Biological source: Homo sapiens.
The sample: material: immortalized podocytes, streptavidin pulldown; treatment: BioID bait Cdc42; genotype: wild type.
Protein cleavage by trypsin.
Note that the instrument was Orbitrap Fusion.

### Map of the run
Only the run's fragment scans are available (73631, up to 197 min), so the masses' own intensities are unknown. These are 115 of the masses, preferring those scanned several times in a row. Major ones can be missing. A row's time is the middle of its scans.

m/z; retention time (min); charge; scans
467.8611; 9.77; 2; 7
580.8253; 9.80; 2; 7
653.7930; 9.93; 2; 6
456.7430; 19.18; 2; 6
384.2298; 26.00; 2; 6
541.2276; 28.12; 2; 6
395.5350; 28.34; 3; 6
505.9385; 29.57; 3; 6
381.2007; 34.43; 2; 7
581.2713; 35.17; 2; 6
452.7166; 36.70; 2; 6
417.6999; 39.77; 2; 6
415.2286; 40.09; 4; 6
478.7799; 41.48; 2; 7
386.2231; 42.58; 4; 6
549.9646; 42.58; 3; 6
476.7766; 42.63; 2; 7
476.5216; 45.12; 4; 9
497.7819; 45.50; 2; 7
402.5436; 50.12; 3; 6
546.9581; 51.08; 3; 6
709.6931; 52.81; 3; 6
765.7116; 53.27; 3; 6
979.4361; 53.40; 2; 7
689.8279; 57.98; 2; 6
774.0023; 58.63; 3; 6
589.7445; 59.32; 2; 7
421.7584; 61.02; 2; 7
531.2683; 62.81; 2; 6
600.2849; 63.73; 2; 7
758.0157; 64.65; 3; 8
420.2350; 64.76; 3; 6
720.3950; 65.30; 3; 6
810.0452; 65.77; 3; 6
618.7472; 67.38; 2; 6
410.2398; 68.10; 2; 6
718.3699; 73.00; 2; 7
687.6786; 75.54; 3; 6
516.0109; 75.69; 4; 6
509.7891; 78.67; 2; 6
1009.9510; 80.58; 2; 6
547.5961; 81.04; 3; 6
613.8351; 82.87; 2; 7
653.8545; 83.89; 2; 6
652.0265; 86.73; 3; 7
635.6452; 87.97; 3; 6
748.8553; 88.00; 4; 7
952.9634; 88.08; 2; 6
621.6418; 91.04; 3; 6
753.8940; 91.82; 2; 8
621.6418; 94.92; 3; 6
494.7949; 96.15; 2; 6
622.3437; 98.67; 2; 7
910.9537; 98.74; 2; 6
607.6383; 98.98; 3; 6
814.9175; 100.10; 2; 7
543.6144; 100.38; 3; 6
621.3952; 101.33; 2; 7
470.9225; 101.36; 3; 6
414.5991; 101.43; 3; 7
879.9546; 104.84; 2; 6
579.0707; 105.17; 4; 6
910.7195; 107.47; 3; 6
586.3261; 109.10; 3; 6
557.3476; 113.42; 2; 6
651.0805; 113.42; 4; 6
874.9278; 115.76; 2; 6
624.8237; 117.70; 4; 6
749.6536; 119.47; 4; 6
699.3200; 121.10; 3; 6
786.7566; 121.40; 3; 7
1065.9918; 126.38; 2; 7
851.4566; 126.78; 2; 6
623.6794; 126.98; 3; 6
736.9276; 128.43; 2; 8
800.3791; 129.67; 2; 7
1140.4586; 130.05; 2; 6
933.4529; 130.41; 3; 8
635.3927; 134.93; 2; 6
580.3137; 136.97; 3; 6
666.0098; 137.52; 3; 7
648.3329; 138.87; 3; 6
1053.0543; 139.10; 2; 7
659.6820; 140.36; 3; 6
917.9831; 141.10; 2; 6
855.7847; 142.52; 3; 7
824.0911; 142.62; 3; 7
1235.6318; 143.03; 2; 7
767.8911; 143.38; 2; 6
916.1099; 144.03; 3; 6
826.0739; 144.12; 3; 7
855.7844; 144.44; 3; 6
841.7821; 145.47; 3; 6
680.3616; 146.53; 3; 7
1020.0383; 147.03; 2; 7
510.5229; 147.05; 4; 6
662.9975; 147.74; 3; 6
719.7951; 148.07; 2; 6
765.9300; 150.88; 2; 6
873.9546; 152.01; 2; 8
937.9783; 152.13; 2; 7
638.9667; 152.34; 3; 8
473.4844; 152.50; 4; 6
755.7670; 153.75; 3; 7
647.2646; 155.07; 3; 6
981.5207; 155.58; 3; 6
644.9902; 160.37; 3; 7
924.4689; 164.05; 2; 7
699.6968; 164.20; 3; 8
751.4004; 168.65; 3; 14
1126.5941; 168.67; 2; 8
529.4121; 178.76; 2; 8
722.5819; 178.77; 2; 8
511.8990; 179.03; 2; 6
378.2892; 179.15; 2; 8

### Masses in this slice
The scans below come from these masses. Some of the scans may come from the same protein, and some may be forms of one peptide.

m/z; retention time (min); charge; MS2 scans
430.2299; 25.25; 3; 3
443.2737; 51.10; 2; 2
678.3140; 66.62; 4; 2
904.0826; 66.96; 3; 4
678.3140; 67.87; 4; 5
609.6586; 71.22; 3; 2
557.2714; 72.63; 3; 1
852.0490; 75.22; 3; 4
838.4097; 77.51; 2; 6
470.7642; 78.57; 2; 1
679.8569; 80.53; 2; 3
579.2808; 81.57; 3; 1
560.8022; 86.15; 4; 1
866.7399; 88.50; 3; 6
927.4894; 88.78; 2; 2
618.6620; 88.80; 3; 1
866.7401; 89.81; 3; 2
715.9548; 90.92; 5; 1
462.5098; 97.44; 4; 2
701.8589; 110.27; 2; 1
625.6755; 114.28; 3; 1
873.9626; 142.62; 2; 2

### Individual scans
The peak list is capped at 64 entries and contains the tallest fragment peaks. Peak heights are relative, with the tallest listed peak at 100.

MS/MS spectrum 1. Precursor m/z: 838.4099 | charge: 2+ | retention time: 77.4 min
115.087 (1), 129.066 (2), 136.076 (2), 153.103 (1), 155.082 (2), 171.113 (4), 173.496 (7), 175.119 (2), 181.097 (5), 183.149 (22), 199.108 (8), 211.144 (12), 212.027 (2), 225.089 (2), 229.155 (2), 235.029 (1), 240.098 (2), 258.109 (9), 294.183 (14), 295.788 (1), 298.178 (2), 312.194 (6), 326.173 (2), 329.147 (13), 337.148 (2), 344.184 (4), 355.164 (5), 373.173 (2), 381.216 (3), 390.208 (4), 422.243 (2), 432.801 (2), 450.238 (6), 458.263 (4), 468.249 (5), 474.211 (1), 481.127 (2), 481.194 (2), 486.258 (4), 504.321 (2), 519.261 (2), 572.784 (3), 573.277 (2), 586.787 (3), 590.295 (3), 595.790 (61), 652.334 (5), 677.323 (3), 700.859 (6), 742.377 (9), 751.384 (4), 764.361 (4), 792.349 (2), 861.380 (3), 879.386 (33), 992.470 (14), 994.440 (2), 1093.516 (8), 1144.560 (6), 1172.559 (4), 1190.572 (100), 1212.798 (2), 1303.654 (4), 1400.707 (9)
Fragment matches: [(175.119, "y1+ +R"), (390.208, "y3+ +NT"), (519.261, "y4+ +E"), (590.295, "y5+ +A"), (677.323, "y6+ +S"), (764.361, "y7+ +S"), (879.386, "y8+ +S(fo)"), (992.470, "y9+ +I"), (1093.516, "y10+ +T"), (1190.572, "y11+ +P"), (595.790, "y11++"), (1303.654, "y12+ +L"), (652.334, "y12++"), (1400.707, "y13+ +P"), (700.859, "y13++"), (751.384, "y14++ +T"), (373.173, "b4+"), (486.258, "b5+ +L"), (861.380, "y8-H2O+"), (1172.559, "y11-H2O+"), (586.787, "y11-H2O++"), (742.377, "y14-H2O++"), (258.109, "b3-H2O+"), (355.164, "b4-H2O+"), (468.249, "b5-H2O+"), (458.263, "a5+"), (171.113, "int(TP-CO)"), (181.097, "int(TP-H2O)"), (183.149, "int(PL-CO)"), (199.108, "int(TP)"), (211.144, "int(PL)"), (294.183, "int(TPL-H2O)"), (312.194, "int(TPL)")]
Candidate sequences:
- SSTPLPTIS(fo)SSAENTR: toss-up, 50%
- SSTPLPTISS(fo)SAENTR: toss-up, 40%
- none of these: long shot, 10%

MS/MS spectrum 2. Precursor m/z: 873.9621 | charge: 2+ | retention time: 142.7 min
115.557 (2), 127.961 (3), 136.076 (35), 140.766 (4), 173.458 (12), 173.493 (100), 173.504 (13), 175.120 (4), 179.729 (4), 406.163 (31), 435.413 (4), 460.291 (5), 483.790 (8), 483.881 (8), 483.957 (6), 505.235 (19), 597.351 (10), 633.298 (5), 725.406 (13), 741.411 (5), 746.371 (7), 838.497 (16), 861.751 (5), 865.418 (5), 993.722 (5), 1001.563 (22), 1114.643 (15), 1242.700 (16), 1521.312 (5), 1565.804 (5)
Fragment matches: [(175.120, "y1+ +R"), (460.291, "y4+ +LTA"), (597.351, "y5+ +H"), (725.406, "y6+ +Q"), (838.497, "y7+ +L"), (1001.563, "y8+ +Y"), (1114.643, "y9+ +L"), (1242.700, "y10+ +Q"), (406.163, "b3+ +(fo)-DVY"), (505.235, "b4+ +V"), (633.298, "b5+ +Q"), (746.371, "b6+ +L"), (136.076, "Y immonium")]
Candidate sequences:
- (fo)-DVYVQLYLQHLTAR: very likely, 85%
- none of these: long shot, 15%

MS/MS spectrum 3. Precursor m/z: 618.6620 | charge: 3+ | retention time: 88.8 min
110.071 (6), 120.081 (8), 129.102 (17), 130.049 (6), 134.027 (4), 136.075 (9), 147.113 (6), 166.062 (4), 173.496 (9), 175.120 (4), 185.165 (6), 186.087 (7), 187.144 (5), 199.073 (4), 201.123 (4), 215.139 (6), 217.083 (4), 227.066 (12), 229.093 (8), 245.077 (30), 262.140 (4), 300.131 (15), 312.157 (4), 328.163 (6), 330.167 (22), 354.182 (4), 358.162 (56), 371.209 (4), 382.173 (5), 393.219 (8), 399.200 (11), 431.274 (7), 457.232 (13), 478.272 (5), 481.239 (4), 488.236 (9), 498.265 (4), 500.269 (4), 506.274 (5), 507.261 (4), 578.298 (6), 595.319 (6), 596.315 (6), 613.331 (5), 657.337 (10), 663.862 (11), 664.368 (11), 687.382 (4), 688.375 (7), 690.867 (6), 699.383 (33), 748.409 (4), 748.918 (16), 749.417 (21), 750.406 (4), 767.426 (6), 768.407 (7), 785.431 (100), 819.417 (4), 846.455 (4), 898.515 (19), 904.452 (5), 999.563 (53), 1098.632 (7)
Fragment matches: [(147.113, "y1+ +K"), (431.274, "y3+ +QR"), (688.375, "y6+ +AGE"), (785.431, "y7+ +P"), (393.219, "y7++"), (898.515, "y8+ +L"), (999.563, "y9+ +T"), (1098.632, "y10+ +V"), (663.862, "y12++ +NN"), (699.383, "y13++ +A"), (748.918, "y14++ +V"), (245.077, "b2+ +(fo)-SE"), (358.162, "b3+ +L"), (457.232, "b4+ +V"), (129.102, "y1-H2O+"), (767.426, "y7-H2O+"), (768.407, "y7-NH3+"), (690.867, "y13-NH3++"), (227.066, "b2-H2O+"), (217.083, "a2+"), (330.167, "a3+"), (186.087, "int(AN)"), (187.144, "int(TL-CO)"), (201.123, "int(VT)"), (215.139, "int(TL)"), (229.093, "int(NN)"), (300.131, "int(ANN)"), (328.163, "int(NNV)"), (399.200, "int(VANN)"), (664.368, "y12++ 13C"), (749.417, "y14++ 13C")]
Candidate sequences:
- (fo)-SELVANNVTLPAGEQRK: very likely, 85%
- none of these: long shot, 15%

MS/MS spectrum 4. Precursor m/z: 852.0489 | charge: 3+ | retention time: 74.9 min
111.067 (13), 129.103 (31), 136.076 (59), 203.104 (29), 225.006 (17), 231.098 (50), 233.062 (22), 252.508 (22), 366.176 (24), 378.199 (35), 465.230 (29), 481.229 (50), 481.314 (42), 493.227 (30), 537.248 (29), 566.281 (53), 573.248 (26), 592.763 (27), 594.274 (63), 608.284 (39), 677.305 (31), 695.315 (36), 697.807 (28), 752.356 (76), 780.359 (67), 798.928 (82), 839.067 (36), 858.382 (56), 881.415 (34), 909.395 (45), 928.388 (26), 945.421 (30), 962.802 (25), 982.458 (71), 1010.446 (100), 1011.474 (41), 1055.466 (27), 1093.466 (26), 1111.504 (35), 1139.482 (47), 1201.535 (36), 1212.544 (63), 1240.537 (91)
Fragment matches: [(378.199, "y4+"), (493.227, "y5+ +S(fo)"), (594.274, "y6+ +T"), (780.359, "y7+ +W"), (909.395, "y8+ +E"), (1010.446, "y9+ +T"), (1139.482, "y10+ +E"), (1240.537, "y11+ +T"), (677.305, "y12++ +I"), (366.176, "b3+ +VEH"), (608.284, "b5+ +NQ"), (695.315, "b6+ +S"), (858.382, "b7+ +Y"), (945.421, "b8+ +S"), (1201.535, "b11+ +QAG"), (129.103, "y1-H2O+"), (928.388, "b8-NH3+"), (1055.466, "b9-H2O+"), (592.763, "b11-NH3++"), (203.104, "int(TE-CO)"), (231.098, "int(TE)"), (136.076, "Y immonium")]
Candidate sequences:
- VEHNQSYSQAGITETEWTS(fo)GSSK: toss-up, 50%
- VEHNQSYSQAGITETEWT(fo)SGSSK: long shot, 15%
- VEHNQSYSQAGITET(fo)EWTSGSSK: long shot, 5%
- VEHNQSYSQAGIT(fo)ETEWTSGSSK: long shot, 5%
- none of these: long shot, 25%

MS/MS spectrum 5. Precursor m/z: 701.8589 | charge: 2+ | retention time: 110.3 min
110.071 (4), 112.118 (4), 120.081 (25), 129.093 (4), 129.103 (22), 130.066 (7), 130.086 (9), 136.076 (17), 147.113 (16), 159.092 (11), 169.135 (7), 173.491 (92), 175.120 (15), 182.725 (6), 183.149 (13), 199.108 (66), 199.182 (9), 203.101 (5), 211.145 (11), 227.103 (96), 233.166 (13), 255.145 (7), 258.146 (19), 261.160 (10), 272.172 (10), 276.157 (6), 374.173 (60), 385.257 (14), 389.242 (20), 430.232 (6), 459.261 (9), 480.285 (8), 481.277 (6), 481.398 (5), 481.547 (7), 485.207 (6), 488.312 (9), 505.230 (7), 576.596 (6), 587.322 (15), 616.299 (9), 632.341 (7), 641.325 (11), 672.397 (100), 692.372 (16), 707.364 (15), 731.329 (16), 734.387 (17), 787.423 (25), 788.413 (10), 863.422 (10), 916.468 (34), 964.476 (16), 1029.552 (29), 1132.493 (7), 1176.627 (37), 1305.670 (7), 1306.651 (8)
Fragment matches: [(147.113, "y1+ +K"), (276.157, "y2+ +T(fo)"), (389.242, "y3+ +L"), (488.312, "y4+ +V"), (672.397, "y6+ +PS"), (787.423, "y7+ +D"), (916.468, "y8+ +E"), (1029.552, "y9+ +L"), (1176.627, "y10+ +F"), (1305.670, "y11+ +E"), (227.103, "b2+ +PE"), (374.173, "b3+ +F"), (616.299, "b5+ +LE"), (731.329, "b6+ +D"), (129.103, "y1-H2O+"), (130.086, "y1-NH3+"), (258.146, "y2-H2O+"), (199.108, "a2+"), (233.166, "int(FL-CO)"), (261.160, "int(FL)"), (505.230, "int(FLED)"), (120.081, "F immonium")]
Candidate sequences:
- PEFLEDPSVLT(fo)K: very likely, 90%

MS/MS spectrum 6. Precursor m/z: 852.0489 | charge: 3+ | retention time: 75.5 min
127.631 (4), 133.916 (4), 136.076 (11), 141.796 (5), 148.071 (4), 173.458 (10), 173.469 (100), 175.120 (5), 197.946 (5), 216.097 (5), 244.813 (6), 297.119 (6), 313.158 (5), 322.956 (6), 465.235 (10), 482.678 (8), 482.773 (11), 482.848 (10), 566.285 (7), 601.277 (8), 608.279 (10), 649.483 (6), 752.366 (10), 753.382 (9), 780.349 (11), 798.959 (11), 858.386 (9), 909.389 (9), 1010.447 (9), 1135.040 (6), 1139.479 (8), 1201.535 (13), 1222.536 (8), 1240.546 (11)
Fragment matches: [(465.235, "y5+"), (566.285, "y6+ +T"), (752.366, "y7+ +W"), (1010.447, "y9+ +T(fo)E"), (1139.479, "y10+ +E"), (1240.546, "y11+ +T"), (608.279, "b5+"), (858.386, "b7+ +SY"), (1201.535, "b11+"), (601.277, "b11++"), (1222.536, "y11-H2O+"), (136.076, "Y immonium")]
Candidate sequences:
- VEHNQSYSQAGITET(fo)EWTSGSSK: long shot, 30%
- none of these: likely, 70%

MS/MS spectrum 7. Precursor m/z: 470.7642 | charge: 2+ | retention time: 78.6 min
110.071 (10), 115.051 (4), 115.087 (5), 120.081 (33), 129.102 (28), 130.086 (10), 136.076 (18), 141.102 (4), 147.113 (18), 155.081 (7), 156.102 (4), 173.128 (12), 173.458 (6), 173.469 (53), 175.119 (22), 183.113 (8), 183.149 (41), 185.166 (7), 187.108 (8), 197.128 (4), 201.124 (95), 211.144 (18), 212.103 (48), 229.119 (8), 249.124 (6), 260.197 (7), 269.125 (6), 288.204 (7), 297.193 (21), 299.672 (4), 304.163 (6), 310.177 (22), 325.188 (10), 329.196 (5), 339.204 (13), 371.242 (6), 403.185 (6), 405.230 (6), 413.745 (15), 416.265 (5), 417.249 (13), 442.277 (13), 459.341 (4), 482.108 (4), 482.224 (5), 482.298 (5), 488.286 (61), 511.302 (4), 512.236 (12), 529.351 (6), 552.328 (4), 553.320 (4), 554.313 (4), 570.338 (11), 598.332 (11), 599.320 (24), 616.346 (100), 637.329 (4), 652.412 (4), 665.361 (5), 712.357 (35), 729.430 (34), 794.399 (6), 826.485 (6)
Fragment matches: [(175.119, "y1+ +R"), (304.163, "y2+ +T(fo)"), (417.249, "y3+ +L"), (488.286, "y4+ +A"), (616.346, "y5+ +Q"), (729.430, "y6+ +L"), (826.485, "y7+ +P"), (413.745, "y7++"), (115.051, "b2+ +GG"), (212.103, "b3+ +P"), (325.188, "b4+ +L"), (598.332, "y5-H2O+"), (599.320, "y5-NH3+"), (299.672, "y5-H2O++"), (405.230, "y7-NH3++"), (297.193, "a4+"), (339.204, "int(PLQ)")]
Candidate sequences:
- GGPLQALT(fo)R: very likely, 90%

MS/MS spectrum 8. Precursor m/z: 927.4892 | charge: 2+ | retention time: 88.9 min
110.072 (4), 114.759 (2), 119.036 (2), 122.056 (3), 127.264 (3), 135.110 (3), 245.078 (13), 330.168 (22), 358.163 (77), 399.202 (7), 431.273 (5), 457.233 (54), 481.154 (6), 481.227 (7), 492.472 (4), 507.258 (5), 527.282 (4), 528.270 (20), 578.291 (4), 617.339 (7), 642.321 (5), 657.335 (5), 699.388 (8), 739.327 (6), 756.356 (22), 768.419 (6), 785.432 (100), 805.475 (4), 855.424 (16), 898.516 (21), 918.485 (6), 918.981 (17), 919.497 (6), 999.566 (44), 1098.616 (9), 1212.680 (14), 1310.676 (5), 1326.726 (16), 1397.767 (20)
The same neutral mass as scan 3, in a different charge state and at about the same time. Shared peaks include scan 3's b2+, b3+, b4+, y3+, y7+, y8+, y9+ and y13++.
Fragment matches: [(431.273, "y3+ +QRK"), (617.339, "y5+ +GE"), (785.432, "y7+ +PA"), (898.516, "y8+ +L"), (999.566, "y9+ +T"), (1212.680, "y11+ +NV"), (1326.726, "y12+ +N"), (1397.767, "y13+ +A"), (699.388, "y13++"), (245.078, "b2+ +(fo)-SE"), (358.163, "b3+ +L"), (457.233, "b4+ +V"), (528.270, "b5+ +A"), (642.321, "b6+ +N"), (756.356, "b7+ +N"), (855.424, "b8+ +V"), (739.327, "b7-NH3+"), (330.168, "a3+"), (918.485, "precursor-H2O++"), (918.981, "precursor-NH3++"), (399.202, "int(VANN)")]
Candidate sequences:
- (fo)-SELVANNVTLPAGEQRK: very likely, 90%

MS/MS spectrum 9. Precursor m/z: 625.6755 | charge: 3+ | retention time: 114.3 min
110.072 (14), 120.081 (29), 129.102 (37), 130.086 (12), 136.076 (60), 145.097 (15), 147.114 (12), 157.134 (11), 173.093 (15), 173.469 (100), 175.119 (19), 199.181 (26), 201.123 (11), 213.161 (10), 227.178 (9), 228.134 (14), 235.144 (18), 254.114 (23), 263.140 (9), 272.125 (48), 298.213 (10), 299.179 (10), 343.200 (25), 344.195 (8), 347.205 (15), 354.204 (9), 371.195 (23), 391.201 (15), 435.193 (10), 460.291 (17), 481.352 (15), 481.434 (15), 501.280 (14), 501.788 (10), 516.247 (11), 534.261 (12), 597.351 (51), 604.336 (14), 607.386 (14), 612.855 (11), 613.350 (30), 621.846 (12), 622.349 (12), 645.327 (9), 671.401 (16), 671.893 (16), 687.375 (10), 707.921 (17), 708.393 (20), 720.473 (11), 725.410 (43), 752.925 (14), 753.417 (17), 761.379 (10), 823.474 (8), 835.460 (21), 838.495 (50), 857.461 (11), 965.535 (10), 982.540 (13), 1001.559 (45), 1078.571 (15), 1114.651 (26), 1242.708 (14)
Fragment matches: [(175.119, "y1+ +R"), (347.205, "y3+ +TA"), (460.291, "y4+ +L"), (597.351, "y5+ +H"), (299.179, "y5++"), (725.410, "y6+ +Q"), (838.495, "y7+ +L"), (1001.559, "y8+ +Y"), (501.280, "y8++"), (1114.651, "y9+ +L"), (1242.708, "y10+ +Q"), (752.925, "y12++ +YV"), (272.125, "b2+ +(fo)-KD"), (371.195, "b3+ +V"), (534.261, "b4+ +Y"), (761.379, "b6+ +VQ"), (354.204, "y6-H2O++"), (612.855, "y10-H2O++"), (613.350, "y10-NH3++"), (254.114, "b2-H2O+"), (516.247, "b4-H2O+"), (129.102, "a1+"), (343.200, "a3+"), (145.097, "int(TA-CO)"), (173.093, "int(TA)"), (228.134, "int(VQ)"), (235.144, "int(VY-CO)"), (263.140, "int(VY)"), (391.201, "int(YVQ)"), (110.072, "H immonium"), (136.076, "Y immonium")]
Candidate sequences:
- (fo)-KDVYVQLYLQHLTAR: toss-up, 50%
- K(fo)DVYVQLYLQHLTAR: long shot, 35%
- none of these: long shot, 15%

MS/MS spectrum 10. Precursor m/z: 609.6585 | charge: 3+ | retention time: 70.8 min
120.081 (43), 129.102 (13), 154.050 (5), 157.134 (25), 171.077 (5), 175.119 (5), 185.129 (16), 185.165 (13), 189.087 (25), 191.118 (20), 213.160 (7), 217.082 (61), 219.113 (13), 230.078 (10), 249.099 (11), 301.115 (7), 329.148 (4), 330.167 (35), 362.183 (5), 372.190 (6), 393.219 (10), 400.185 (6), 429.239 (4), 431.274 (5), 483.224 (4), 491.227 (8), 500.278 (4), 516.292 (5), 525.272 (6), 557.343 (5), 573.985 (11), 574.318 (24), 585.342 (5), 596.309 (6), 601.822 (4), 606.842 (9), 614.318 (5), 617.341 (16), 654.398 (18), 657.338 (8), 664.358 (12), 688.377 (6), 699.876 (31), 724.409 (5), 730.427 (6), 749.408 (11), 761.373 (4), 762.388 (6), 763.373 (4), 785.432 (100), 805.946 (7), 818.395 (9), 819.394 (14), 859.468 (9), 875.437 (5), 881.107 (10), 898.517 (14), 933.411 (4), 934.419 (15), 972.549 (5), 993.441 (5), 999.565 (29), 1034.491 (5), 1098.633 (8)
Relative to scan 8, the neutral mass is about 27.01 Da lighter. Shared peaks include that scan's y3+, y5+, y7+, y8+ and y9+.
Fragment matches: [(431.274, "y3+ +QRK"), (617.341, "y5+ +GE"), (688.377, "y6+ +A"), (785.432, "y7+ +P"), (393.219, "y7++"), (898.517, "y8+ +L"), (999.565, "y9+ +T"), (1098.633, "y10+ +V"), (606.842, "y11++ +N"), (664.358, "y12++ +N(deam)"), (699.876, "y13++ +A"), (749.408, "y14++ +V"), (805.946, "y15++ +L"), (217.082, "b2+ +SE"), (330.167, "b3+ +L"), (429.239, "b4+ +V"), (500.278, "b5+ +A"), (129.102, "y1-H2O+"), (189.087, "a2+"), (185.165, "int(LV-CO)"), (213.160, "int(LV)"), (230.078, "int(N(deam)N)"), (301.115, "int(AN(deam)N)"), (329.148, "int(N(deam)NV)"), (400.185, "int(VAN(deam)N)"), (483.224, "int(PAGEQ)")]
Candidate sequences:
- SELVAN(deam)NVTLPAGEQRK: likely, 65%
- SELVANN(deam)VTLPAGEQRK: long shot, 35%

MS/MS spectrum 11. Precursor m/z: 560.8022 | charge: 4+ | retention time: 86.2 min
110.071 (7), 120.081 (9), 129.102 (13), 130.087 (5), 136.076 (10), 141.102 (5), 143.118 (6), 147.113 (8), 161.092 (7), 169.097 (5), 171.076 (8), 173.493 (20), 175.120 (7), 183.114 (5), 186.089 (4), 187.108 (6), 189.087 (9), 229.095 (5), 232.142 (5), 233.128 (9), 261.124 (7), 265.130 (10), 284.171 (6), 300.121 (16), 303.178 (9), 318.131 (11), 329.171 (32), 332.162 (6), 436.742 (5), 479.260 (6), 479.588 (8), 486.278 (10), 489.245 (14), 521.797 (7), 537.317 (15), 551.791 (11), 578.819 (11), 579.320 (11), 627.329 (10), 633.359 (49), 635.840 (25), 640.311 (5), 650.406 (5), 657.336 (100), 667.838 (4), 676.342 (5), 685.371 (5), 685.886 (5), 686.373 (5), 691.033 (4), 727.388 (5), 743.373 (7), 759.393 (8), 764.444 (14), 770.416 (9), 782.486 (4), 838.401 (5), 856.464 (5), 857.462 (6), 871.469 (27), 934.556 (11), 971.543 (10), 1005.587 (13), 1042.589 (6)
Fragment matches: [(175.120, "y1+ +R"), (303.178, "y2+ +Q"), (489.245, "y4+ +GE"), (657.336, "y6+ +PA"), (329.171, "y6++"), (770.416, "y7+ +L"), (871.469, "y8+ +T"), (759.393, "b6+"), (436.742, "b7++ +L"), (971.543, "b8+ +V"), (486.278, "b8++"), (1042.589, "b9+ +A"), (521.797, "b9++"), (578.819, "b10++ +N"), (635.840, "b11++ +N"), (685.371, "b12++ +V"), (640.311, "y6-NH3+"), (627.329, "b11-NH3++"), (727.388, "b13-NH3++"), (141.102, "int(PA-CO)"), (169.097, "int(PA)"), (186.089, "int(AN)"), (229.095, "int(NN)"), (579.320, "b10++ 13C")]
Candidate sequences:
- DK(cm)LKSELVANNVTLPAGEQR: toss-up, 40%
- DKLK(cm)SELVANNVTLPAGEQR: long shot, 30%
- none of these: long shot, 30%

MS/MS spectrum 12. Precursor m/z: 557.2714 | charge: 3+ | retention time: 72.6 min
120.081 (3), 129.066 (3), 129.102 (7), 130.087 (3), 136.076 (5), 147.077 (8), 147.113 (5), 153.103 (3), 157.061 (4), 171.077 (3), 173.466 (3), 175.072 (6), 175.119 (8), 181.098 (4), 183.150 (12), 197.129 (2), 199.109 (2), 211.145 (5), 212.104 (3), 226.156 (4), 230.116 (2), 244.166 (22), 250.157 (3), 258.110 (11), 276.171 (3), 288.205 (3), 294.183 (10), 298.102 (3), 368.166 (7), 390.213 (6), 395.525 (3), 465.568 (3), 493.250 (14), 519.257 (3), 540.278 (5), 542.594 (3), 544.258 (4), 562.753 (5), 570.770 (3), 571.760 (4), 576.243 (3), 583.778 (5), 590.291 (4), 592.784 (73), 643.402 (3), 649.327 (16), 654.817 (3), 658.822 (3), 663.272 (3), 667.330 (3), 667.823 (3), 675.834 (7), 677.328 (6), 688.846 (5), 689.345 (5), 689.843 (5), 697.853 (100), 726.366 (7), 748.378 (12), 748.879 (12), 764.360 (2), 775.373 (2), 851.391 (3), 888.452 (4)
Fragment matches: none
Candidate sequences: no reliable match

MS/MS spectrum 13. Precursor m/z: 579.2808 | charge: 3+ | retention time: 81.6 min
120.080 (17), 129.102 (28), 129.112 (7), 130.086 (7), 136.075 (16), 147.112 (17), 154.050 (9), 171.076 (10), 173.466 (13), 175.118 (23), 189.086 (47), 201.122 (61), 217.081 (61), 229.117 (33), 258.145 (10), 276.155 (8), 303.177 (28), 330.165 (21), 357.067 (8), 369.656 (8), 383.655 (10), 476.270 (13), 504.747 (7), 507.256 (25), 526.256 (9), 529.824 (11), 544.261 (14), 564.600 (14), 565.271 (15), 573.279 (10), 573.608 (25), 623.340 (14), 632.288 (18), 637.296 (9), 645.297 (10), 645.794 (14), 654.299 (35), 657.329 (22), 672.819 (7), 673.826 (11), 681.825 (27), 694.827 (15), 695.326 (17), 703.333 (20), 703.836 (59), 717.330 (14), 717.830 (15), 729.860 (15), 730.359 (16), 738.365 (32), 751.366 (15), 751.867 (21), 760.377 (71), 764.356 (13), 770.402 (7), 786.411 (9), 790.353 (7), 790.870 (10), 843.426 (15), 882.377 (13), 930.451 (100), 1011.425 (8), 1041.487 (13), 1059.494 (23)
Fragment matches: none
Candidate sequences: none found

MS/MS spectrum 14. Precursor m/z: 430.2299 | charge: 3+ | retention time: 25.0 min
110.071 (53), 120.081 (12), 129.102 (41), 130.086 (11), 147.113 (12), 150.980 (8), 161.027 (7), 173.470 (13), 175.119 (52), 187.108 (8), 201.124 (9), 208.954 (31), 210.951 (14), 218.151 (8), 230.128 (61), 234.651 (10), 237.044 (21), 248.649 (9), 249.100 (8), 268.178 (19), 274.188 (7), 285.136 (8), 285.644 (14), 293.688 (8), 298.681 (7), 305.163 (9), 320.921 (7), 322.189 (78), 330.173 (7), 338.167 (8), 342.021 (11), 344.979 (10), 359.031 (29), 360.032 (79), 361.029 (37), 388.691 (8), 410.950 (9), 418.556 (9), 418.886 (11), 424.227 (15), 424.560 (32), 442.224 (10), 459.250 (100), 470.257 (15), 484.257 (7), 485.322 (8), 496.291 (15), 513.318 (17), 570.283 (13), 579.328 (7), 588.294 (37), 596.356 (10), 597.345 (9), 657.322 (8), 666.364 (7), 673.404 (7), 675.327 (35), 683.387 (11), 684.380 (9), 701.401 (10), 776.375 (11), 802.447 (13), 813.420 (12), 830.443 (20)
Fragment matches: [(175.119, "y1+ +R"), (322.189, "y2+ +F"), (459.250, "y3+ +H"), (230.128, "y3++"), (588.294, "y4+ +E"), (675.327, "y5+ +S"), (338.167, "y5++"), (776.375, "y6+ +T"), (388.691, "y6++"), (513.318, "b4+"), (701.401, "b6+ +TS"), (830.443, "b7+ +E"), (484.257, "b8++ +H"), (305.163, "y2-NH3+"), (442.224, "y3-NH3+"), (570.283, "y4-H2O+"), (285.644, "y4-H2O++"), (268.178, "b2-NH3+"), (496.291, "b4-NH3+"), (248.649, "b4-NH3++"), (596.356, "b5-H2O+"), (597.345, "b5-NH3+"), (298.681, "b5-H2O++"), (683.387, "b6-H2O+"), (813.420, "b7-NH3+"), (485.322, "a4+"), (673.404, "a6+"), (802.447, "a7+"), (424.227, "precursor-H2O+++"), (424.560, "precursor-NH3+++"), (285.136, "int(HF)"), (110.071, "H immonium"), (120.081, "F immonium")]
Candidate sequences:
- KRVETSEHFR: near certain, 99%

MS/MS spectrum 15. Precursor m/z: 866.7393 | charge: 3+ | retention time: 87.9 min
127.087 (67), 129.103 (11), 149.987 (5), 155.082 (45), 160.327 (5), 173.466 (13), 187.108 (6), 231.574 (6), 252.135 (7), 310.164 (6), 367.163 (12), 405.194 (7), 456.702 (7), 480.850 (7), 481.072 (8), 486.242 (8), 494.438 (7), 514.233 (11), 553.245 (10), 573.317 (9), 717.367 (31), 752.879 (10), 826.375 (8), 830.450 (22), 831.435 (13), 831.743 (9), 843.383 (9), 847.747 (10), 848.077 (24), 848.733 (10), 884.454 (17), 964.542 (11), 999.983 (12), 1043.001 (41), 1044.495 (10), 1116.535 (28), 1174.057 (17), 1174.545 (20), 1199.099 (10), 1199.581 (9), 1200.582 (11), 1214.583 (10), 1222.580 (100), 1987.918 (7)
Fragment matches: [(573.317, "y7+"), (717.367, "y9+ +GS"), (830.450, "y10+ +L"), (884.454, "y18++"), (1043.001, "y21++ +S(fo)SD"), (1116.535, "y22++ +F"), (1174.057, "y23++ +D"), (1222.580, "y24++ +P"), (155.082, "b2+ +GP"), (252.135, "b3+ +P"), (367.163, "b4+ +D"), (514.233, "b5+ +F"), (127.087, "a2+")]
Candidate sequences:
- GPPDFS(fo)SDEEREPTPVLGSGAAAAGR: long shot, 20%
- GPPDFSS(fo)DEEREPTPVLGSGAAAAGR: long shot, 20%
- none of these: toss-up, 60%

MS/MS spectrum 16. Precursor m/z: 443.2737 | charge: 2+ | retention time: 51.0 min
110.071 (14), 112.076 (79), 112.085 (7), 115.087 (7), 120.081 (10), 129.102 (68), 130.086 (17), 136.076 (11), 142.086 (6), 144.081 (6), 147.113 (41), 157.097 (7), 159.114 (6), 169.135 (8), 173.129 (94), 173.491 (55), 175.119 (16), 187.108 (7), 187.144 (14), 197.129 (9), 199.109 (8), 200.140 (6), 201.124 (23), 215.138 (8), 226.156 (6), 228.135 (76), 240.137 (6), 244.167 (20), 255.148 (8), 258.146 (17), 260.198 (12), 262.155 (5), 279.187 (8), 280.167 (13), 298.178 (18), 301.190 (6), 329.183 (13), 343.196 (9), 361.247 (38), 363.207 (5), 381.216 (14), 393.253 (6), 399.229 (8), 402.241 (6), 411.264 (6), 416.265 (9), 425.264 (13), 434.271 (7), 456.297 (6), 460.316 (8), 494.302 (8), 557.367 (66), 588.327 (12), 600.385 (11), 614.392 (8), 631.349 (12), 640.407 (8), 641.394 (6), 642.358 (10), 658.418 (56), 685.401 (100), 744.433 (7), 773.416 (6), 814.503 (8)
Fragment matches: [(147.113, "y1+ +K"), (260.198, "y2+ +L"), (361.247, "y3+ +T"), (460.316, "y4+ +V"), (557.367, "y5+ +P"), (279.187, "y5++"), (658.418, "y6+ +T"), (814.503, "y7+ +K(fo)"), (228.135, "b2+ +AK(fo)"), (329.183, "b3+ +T"), (129.102, "y1-H2O+"), (130.086, "y1-NH3+"), (640.407, "y6-H2O+"), (641.394, "y6-NH3+"), (200.140, "a2+"), (301.190, "a3+"), (434.271, "precursor-H2O++"), (280.167, "int(TPV-H2O)"), (298.178, "int(TPV)"), (411.264, "int(PVTL)")]
Candidate sequences:
- AK(fo)TPVTLK: likely, 65%
- (fo)-AKTPVTLK: long shot, 25%

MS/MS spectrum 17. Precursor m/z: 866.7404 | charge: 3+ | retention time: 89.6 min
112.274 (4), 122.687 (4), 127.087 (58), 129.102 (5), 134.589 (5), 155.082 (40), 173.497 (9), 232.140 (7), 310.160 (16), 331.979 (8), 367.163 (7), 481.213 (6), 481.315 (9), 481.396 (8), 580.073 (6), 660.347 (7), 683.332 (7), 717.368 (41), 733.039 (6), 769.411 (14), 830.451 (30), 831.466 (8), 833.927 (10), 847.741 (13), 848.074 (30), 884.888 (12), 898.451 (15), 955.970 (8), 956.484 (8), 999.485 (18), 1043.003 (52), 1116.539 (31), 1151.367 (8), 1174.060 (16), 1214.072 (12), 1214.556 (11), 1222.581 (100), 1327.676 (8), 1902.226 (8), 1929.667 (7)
Fragment matches: [(232.140, "y2+ +GR"), (660.347, "y8+"), (717.368, "y9+ +G"), (830.451, "y10+ +L"), (769.411, "y16++"), (833.927, "y17++ +E"), (898.451, "y18++ +E"), (955.970, "y19++ +D"), (999.485, "y20++ +S"), (1043.003, "y21++ +S"), (1116.539, "y22++ +F"), (1174.060, "y23++ +D"), (1222.581, "y24++ +P"), (847.741, "y25+++ +P"), (155.082, "b2+ +GP"), (367.163, "b4+ +PD"), (884.888, "b16++"), (1214.072, "y24-NH3++"), (127.087, "a2+"), (848.074, "y25+++ 13C")]
Candidate sequences:
- GPPDFSSDEEREPT(fo)PVLGSGAAAAGR: likely, 80%
- none of these: long shot, 20%

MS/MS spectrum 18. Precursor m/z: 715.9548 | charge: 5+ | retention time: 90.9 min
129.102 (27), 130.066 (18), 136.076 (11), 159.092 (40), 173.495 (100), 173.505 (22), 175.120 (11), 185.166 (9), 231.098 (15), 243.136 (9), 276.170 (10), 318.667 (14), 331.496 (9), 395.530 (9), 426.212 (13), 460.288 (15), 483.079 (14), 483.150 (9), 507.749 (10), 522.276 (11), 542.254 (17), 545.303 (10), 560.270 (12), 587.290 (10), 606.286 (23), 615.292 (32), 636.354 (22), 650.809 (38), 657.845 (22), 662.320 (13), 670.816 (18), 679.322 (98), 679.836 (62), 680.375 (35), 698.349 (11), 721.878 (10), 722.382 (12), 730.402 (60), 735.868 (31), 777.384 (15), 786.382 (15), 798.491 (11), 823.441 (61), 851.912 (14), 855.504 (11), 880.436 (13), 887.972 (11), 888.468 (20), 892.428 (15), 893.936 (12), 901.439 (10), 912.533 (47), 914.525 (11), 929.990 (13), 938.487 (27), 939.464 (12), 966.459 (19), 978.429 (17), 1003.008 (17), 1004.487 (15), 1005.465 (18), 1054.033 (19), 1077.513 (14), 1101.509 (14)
Fragment matches: [(175.120, "y1+ +R"), (276.170, "y2+ +T"), (460.288, "y4+ +AL"), (798.491, "y7+ +PLQ"), (855.504, "y8+ +G"), (912.533, "y9+ +G"), (636.354, "y13++"), (730.402, "y15++ +TS"), (823.441, "y16++ +W"), (887.972, "y17++ +E"), (938.487, "y18++ +T"), (1003.008, "y19++ +E"), (522.276, "b4+"), (318.667, "b5++ +N"), (426.212, "b7++ +QS"), (507.749, "b8++ +Y"), (1101.509, "b9+ +S"), (615.292, "b10++ +Q"), (650.809, "b11++ +A"), (679.322, "b12++ +G"), (735.868, "b13++ +I"), (786.382, "b14++ +T"), (901.439, "b16++ +ET"), (721.878, "y15-NH3++"), (929.990, "y18-NH3++"), (542.254, "b9-H2O++"), (606.286, "b10-H2O++"), (670.816, "b12-NH3++"), (777.384, "b14-H2O++"), (892.428, "b16-H2O++"), (231.098, "int(TE)"), (136.076, "Y immonium"), (159.092, "W immonium"), (722.382, "y15-NH3++ 13C"), (888.468, "y17++ 13C")]
Candidate sequences:
- RVEHNQSYSQAGITETEWTSGSSKGGPLQALTR: near certain, 99%

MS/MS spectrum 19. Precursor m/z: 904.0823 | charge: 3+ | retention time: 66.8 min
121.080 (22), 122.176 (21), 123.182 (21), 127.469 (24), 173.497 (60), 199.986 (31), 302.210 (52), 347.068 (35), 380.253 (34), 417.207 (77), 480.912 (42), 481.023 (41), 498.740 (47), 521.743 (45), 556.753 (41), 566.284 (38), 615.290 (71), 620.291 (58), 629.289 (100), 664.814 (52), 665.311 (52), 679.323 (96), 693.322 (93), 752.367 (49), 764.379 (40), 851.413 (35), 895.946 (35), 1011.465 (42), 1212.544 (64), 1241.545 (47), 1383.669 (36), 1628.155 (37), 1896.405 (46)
Fragment matches: [(566.284, "y6+"), (752.367, "y7+ +W"), (1212.544, "y11+"), (764.379, "b6+"), (851.413, "b7+ +S"), (629.289, "b10++ +YS(fo)Q"), (664.814, "b11++ +A"), (693.322, "b12++ +G"), (417.207, "b7-H2O++"), (498.740, "b8-H2O++"), (556.753, "b9-NH3++"), (620.291, "b10-H2O++"), (665.311, "b11++ 13C")]
Candidate sequences:
- RVEHNQSYS(fo)QAGITETEWTSGSSK: long shot, 15%
- RVEHNQS(fo)YSQAGITETEWTSGSSK: long shot, 15%
- none of these: likely, 70%

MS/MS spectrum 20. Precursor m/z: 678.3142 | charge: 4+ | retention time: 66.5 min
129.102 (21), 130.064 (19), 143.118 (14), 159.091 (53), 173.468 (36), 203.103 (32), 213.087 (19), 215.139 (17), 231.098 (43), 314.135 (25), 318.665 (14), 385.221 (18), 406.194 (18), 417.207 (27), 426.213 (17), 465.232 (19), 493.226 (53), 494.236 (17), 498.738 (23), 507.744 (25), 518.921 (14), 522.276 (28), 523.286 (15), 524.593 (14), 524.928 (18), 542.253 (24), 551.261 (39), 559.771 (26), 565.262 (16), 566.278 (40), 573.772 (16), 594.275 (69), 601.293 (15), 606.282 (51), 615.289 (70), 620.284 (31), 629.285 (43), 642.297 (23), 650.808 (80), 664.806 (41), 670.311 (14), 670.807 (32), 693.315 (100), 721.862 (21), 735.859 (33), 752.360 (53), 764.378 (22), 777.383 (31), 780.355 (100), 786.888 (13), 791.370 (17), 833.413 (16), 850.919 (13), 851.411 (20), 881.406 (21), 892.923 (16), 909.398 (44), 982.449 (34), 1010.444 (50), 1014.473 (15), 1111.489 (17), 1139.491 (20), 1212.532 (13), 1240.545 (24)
Fragment matches: [(406.194, "y4+"), (493.226, "y5+ +S"), (594.275, "y6+ +T"), (780.355, "y7+ +W"), (909.398, "y8+ +E"), (1010.444, "y9+ +T"), (1139.491, "y10+ +E"), (1240.545, "y11+ +T"), (385.221, "b3+ +RVE"), (522.276, "b4+ +H"), (318.665, "b5++ +N"), (764.378, "b6+ +Q"), (851.411, "b7+ +S"), (426.213, "b7++"), (1014.473, "b8+ +Y"), (507.744, "b8++"), (551.261, "b9++ +S"), (615.289, "b10++ +Q"), (650.808, "b11++ +A"), (735.859, "b13++ +GI"), (524.593, "b14+++ +T"), (601.293, "b16+++ +ET"), (129.102, "y1-H2O+"), (833.413, "b7-H2O+"), (417.207, "b7-H2O++"), (498.738, "b8-H2O++"), (542.253, "b9-H2O++"), (1212.532, "b10-NH3+"), (606.282, "b10-H2O++"), (642.297, "b11-NH3++"), (670.311, "b12-H2O++"), (670.807, "b12-NH3++"), (777.383, "b14-H2O++"), (892.923, "b16-NH3++"), (203.103, "int(TE-CO)"), (213.087, "int(TE-H2O)"), (215.139, "int(IT)"), (231.098, "int(TE)"), (159.091, "W immonium"), (524.928, "b14+++ 13C")]
Candidate sequences:
- RVEHNQSYSQAGITETEWTSGSS(fo)K: toss-up, 40%
- RVEHNQSYSQAGITETEWTSGS(fo)SK: toss-up, 40%
- none of these: long shot, 20%

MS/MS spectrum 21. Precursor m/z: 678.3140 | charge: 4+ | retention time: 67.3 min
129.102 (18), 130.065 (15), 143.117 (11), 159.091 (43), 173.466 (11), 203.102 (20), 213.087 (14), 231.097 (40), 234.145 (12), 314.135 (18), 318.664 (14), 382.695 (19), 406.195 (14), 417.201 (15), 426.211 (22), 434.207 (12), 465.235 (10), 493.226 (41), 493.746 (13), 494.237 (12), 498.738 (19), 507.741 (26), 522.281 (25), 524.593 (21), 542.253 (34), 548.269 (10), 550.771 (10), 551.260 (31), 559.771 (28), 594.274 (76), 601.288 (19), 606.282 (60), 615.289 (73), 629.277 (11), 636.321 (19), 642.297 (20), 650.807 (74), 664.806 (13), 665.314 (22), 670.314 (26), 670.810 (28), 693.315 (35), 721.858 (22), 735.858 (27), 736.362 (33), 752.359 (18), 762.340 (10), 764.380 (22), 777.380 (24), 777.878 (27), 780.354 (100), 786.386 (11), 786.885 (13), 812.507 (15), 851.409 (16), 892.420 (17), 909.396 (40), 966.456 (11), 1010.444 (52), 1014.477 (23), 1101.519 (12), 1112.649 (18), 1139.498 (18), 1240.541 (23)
Compared with scan 18, this peptide measures about 865.51 Da lighter. Recurring here: that scan's b5++, b7++, b8++, b9+, b10++, b11++, b13++ and b14++.
Fragment matches: [(234.145, "y2+ +SK"), (406.195, "y4+ +GS(fo)"), (493.226, "y5+ +S"), (594.274, "y6+ +T"), (780.354, "y7+ +W"), (909.396, "y8+ +E"), (1010.444, "y9+ +T"), (1139.498, "y10+ +E"), (1240.541, "y11+ +T"), (522.281, "b4+"), (636.321, "b5+ +N"), (318.664, "b5++"), (764.380, "b6+ +Q"), (382.695, "b6++"), (851.409, "b7+ +S"), (426.211, "b7++"), (1014.477, "b8+ +Y"), (507.741, "b8++"), (1101.519, "b9+ +S"), (551.260, "b9++"), (615.289, "b10++ +Q"), (650.807, "b11++ +A"), (434.207, "b11+++"), (735.858, "b13++ +GI"), (786.386, "b14++ +T"), (524.593, "b14+++"), (601.288, "b16+++ +ET"), (129.102, "y1-H2O+"), (762.340, "y7-H2O+"), (417.201, "b7-H2O++"), (498.738, "b8-H2O++"), (542.253, "b9-H2O++"), (606.282, "b10-H2O++"), (642.297, "b11-NH3++"), (670.314, "b12-H2O++"), (670.810, "b12-NH3++"), (777.380, "b14-H2O++"), (777.878, "b14-NH3++"), (892.420, "b16-H2O++"), (203.102, "int(TE-CO)"), (213.087, "int(TE-H2O)"), (231.097, "int(TE)"), (159.091, "W immonium"), (736.362, "b13++ 13C"), (786.885, "b14++ 13C")]
Candidate sequences:
- RVEHNQSYSQAGITETEWTSGS(fo)SK: likely, 75%
- RVEHNQSYSQAGITETEWTSGSS(fo)K: long shot, 5%
- none of these: long shot, 20%

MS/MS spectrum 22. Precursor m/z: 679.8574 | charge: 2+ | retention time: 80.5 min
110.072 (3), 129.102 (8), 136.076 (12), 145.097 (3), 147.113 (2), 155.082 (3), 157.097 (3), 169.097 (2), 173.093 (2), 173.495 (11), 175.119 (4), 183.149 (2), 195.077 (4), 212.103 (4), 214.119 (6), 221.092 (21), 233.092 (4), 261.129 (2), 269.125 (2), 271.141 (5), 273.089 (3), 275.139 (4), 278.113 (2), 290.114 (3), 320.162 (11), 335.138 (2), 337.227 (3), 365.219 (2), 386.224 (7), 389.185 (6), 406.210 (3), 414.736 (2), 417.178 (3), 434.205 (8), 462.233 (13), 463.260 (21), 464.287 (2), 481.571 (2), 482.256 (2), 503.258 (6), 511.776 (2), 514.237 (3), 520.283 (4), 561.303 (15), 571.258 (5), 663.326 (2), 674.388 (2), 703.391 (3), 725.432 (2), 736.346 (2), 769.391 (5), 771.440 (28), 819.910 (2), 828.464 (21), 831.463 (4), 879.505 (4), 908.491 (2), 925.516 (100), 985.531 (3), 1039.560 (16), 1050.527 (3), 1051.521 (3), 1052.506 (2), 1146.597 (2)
Fragment matches: [(175.119, "y1+ +R"), (462.233, "y4+ +GT(fo)T"), (561.303, "y5+ +V"), (674.388, "y6+ +I"), (771.440, "y7+ +P"), (386.224, "y7++"), (828.464, "y8+ +G"), (414.736, "y8++"), (925.516, "y9+ +P"), (463.260, "y9++"), (1039.560, "y10+ +N"), (520.283, "y10++"), (221.092, "b2+ +YG"), (320.162, "b3+ +V"), (434.205, "b4+ +N"), (908.491, "y9-NH3+"), (417.178, "b4-NH3+"), (514.237, "b5-NH3+"), (571.258, "b6-NH3+"), (406.210, "a4+"), (129.102, "int(GV-CO)"), (155.082, "int(PG)"), (157.097, "int(GV)"), (212.103, "int(NP)"), (214.119, "int(VN)"), (269.125, "int(NPG)"), (271.141, "int(GVN)"), (365.219, "int(PGPI)"), (464.287, "int(PGPIV)"), (136.076, "Y immonium")]
Candidate sequences:
- YGVNPGPIVGT(fo)TR: toss-up, 45%
- YGVNPGPIVGTT(fo)R: toss-up, 45%

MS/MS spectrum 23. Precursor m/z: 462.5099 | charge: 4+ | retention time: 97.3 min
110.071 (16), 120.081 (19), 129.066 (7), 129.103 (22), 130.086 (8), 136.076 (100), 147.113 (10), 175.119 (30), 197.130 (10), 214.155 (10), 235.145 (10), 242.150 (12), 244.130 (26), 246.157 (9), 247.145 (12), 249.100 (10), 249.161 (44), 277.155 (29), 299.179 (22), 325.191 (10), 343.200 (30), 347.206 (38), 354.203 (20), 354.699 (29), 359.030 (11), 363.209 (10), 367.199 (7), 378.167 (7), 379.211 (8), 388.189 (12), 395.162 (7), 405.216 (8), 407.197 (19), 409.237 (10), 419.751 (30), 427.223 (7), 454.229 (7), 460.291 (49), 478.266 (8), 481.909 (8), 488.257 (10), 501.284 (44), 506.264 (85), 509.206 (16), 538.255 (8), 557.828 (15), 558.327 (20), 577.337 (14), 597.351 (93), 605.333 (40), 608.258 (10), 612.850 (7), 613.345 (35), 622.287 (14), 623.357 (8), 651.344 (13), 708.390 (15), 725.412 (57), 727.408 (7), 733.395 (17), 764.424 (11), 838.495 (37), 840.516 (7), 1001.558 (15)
Against scan 2, this peptide measures about 100.10 Da heavier. The peaks in common include that scan's y1+, y4+, y5+, y6+, y7+ and y8+. Shifted by that mass: scan 2's b3+ to 506.264 (b4+ here), b4+ to 605.333 (b5+ here), b5+ to 733.395 (b6+ here).
Fragment matches: [(175.119, "y1+ +R"), (246.157, "y2+ +A"), (347.206, "y3+ +T"), (460.291, "y4+ +L"), (597.351, "y5+ +H"), (299.179, "y5++"), (725.412, "y6+ +Q"), (363.209, "y6++"), (838.495, "y7+ +L"), (419.751, "y7++"), (1001.558, "y8+ +Y"), (501.284, "y8++"), (557.828, "y9++ +L"), (244.130, "b2+ +KD"), (343.200, "b3+ +V"), (506.264, "b4+ +Y"), (605.333, "b5+ +V"), (733.395, "b6+ +Q"), (367.199, "b6++"), (708.390, "y6-NH3+"), (354.203, "y6-H2O++"), (354.699, "y6-NH3++"), (612.850, "y10-H2O++"), (613.345, "y10-NH3++"), (325.191, "b3-H2O+"), (488.257, "b4-H2O+"), (478.266, "a4+"), (577.337, "a5+"), (214.155, "int(QL-CO)"), (242.150, "int(QL)"), (249.161, "int(LY-CO)"), (277.155, "int(LY)"), (378.167, "int(DVY)"), (379.211, "int(LQH)"), (405.216, "int(QLY)"), (110.071, "H immonium"), (136.076, "Y immonium"), (558.327, "y9++ 13C")]
Candidate sequences:
- KDVYVQLYLQHLTAR: near certain, 99%

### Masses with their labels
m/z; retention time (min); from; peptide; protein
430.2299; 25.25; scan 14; KRVETSEHFR; TMPO
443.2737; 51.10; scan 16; AK(fo)TPVTLK (site uncertain); TMPO
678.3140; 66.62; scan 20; RVEHNQSYSQAGITETEWTSGSS(fo)K (only a guess); TMPO, if the peptide is right
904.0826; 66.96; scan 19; RVEHNQSYS(fo)QAGITETEWTSGSSK (only a guess); TMPO, if the peptide is right
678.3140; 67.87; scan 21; RVEHNQSYSQAGITETEWTSGS(fo)SK (site uncertain); TMPO
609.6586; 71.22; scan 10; SELVAN(deam)NVTLPAGEQRK (site uncertain); TMPO
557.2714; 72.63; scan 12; not assigned; -
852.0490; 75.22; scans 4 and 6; VEHNQSYSQAGITETEWTS(fo)GSSK (uncertain); TMPO, if the peptide is right
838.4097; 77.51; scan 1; SSTPLPTIS(fo)SSAENTR (site uncertain); TMPO
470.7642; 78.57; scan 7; GGPLQALT(fo)R; TMPO
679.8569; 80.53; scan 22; YGVNPGPIVGT(fo)TR (site uncertain); TMPO
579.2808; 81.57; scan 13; not assigned; -
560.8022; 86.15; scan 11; DK(cm)LKSELVANNVTLPAGEQR (only a guess); TMPO, if the peptide is right
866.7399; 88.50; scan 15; GPPDFS(fo)SDEEREPTPVLGSGAAAAGR (only a guess); TMPO, if the peptide is right
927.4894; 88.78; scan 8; (fo)-SELVANNVTLPAGEQRK; TMPO
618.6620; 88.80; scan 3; (fo)-SELVANNVTLPAGEQRK; TMPO
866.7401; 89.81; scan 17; GPPDFSSDEEREPT(fo)PVLGSGAAAAGR (uncertain); TMPO, if the peptide is right
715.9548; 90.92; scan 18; RVEHNQSYSQAGITETEWTSGSSKGGPLQALTR; TMPO
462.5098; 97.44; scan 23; KDVYVQLYLQHLTAR; TMPO
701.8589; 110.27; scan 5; PEFLEDPSVLT(fo)K; TMPO
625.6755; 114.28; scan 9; (fo)-KDVYVQLYLQHLTAR (only a guess); TMPO, if the peptide is right
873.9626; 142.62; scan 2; (fo)-DVYVQLYLQHLTAR; TMPO

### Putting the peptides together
- Scans 1, 2, 3, 5, 7, 8, 10, 14, 16, 18, 21, 22 and 23: 11 peptides of Lamina-associated polypeptide 2, isoforms beta/gamma (TMPO, P42167). These scans cover residues 2-13, 18-48, 127-139, 158-173, 206-213, 216-248 and 260-269 of its 454 residues. Scans 4, 6, 9, 11, 15, 17, 19 and 20 may belong here too.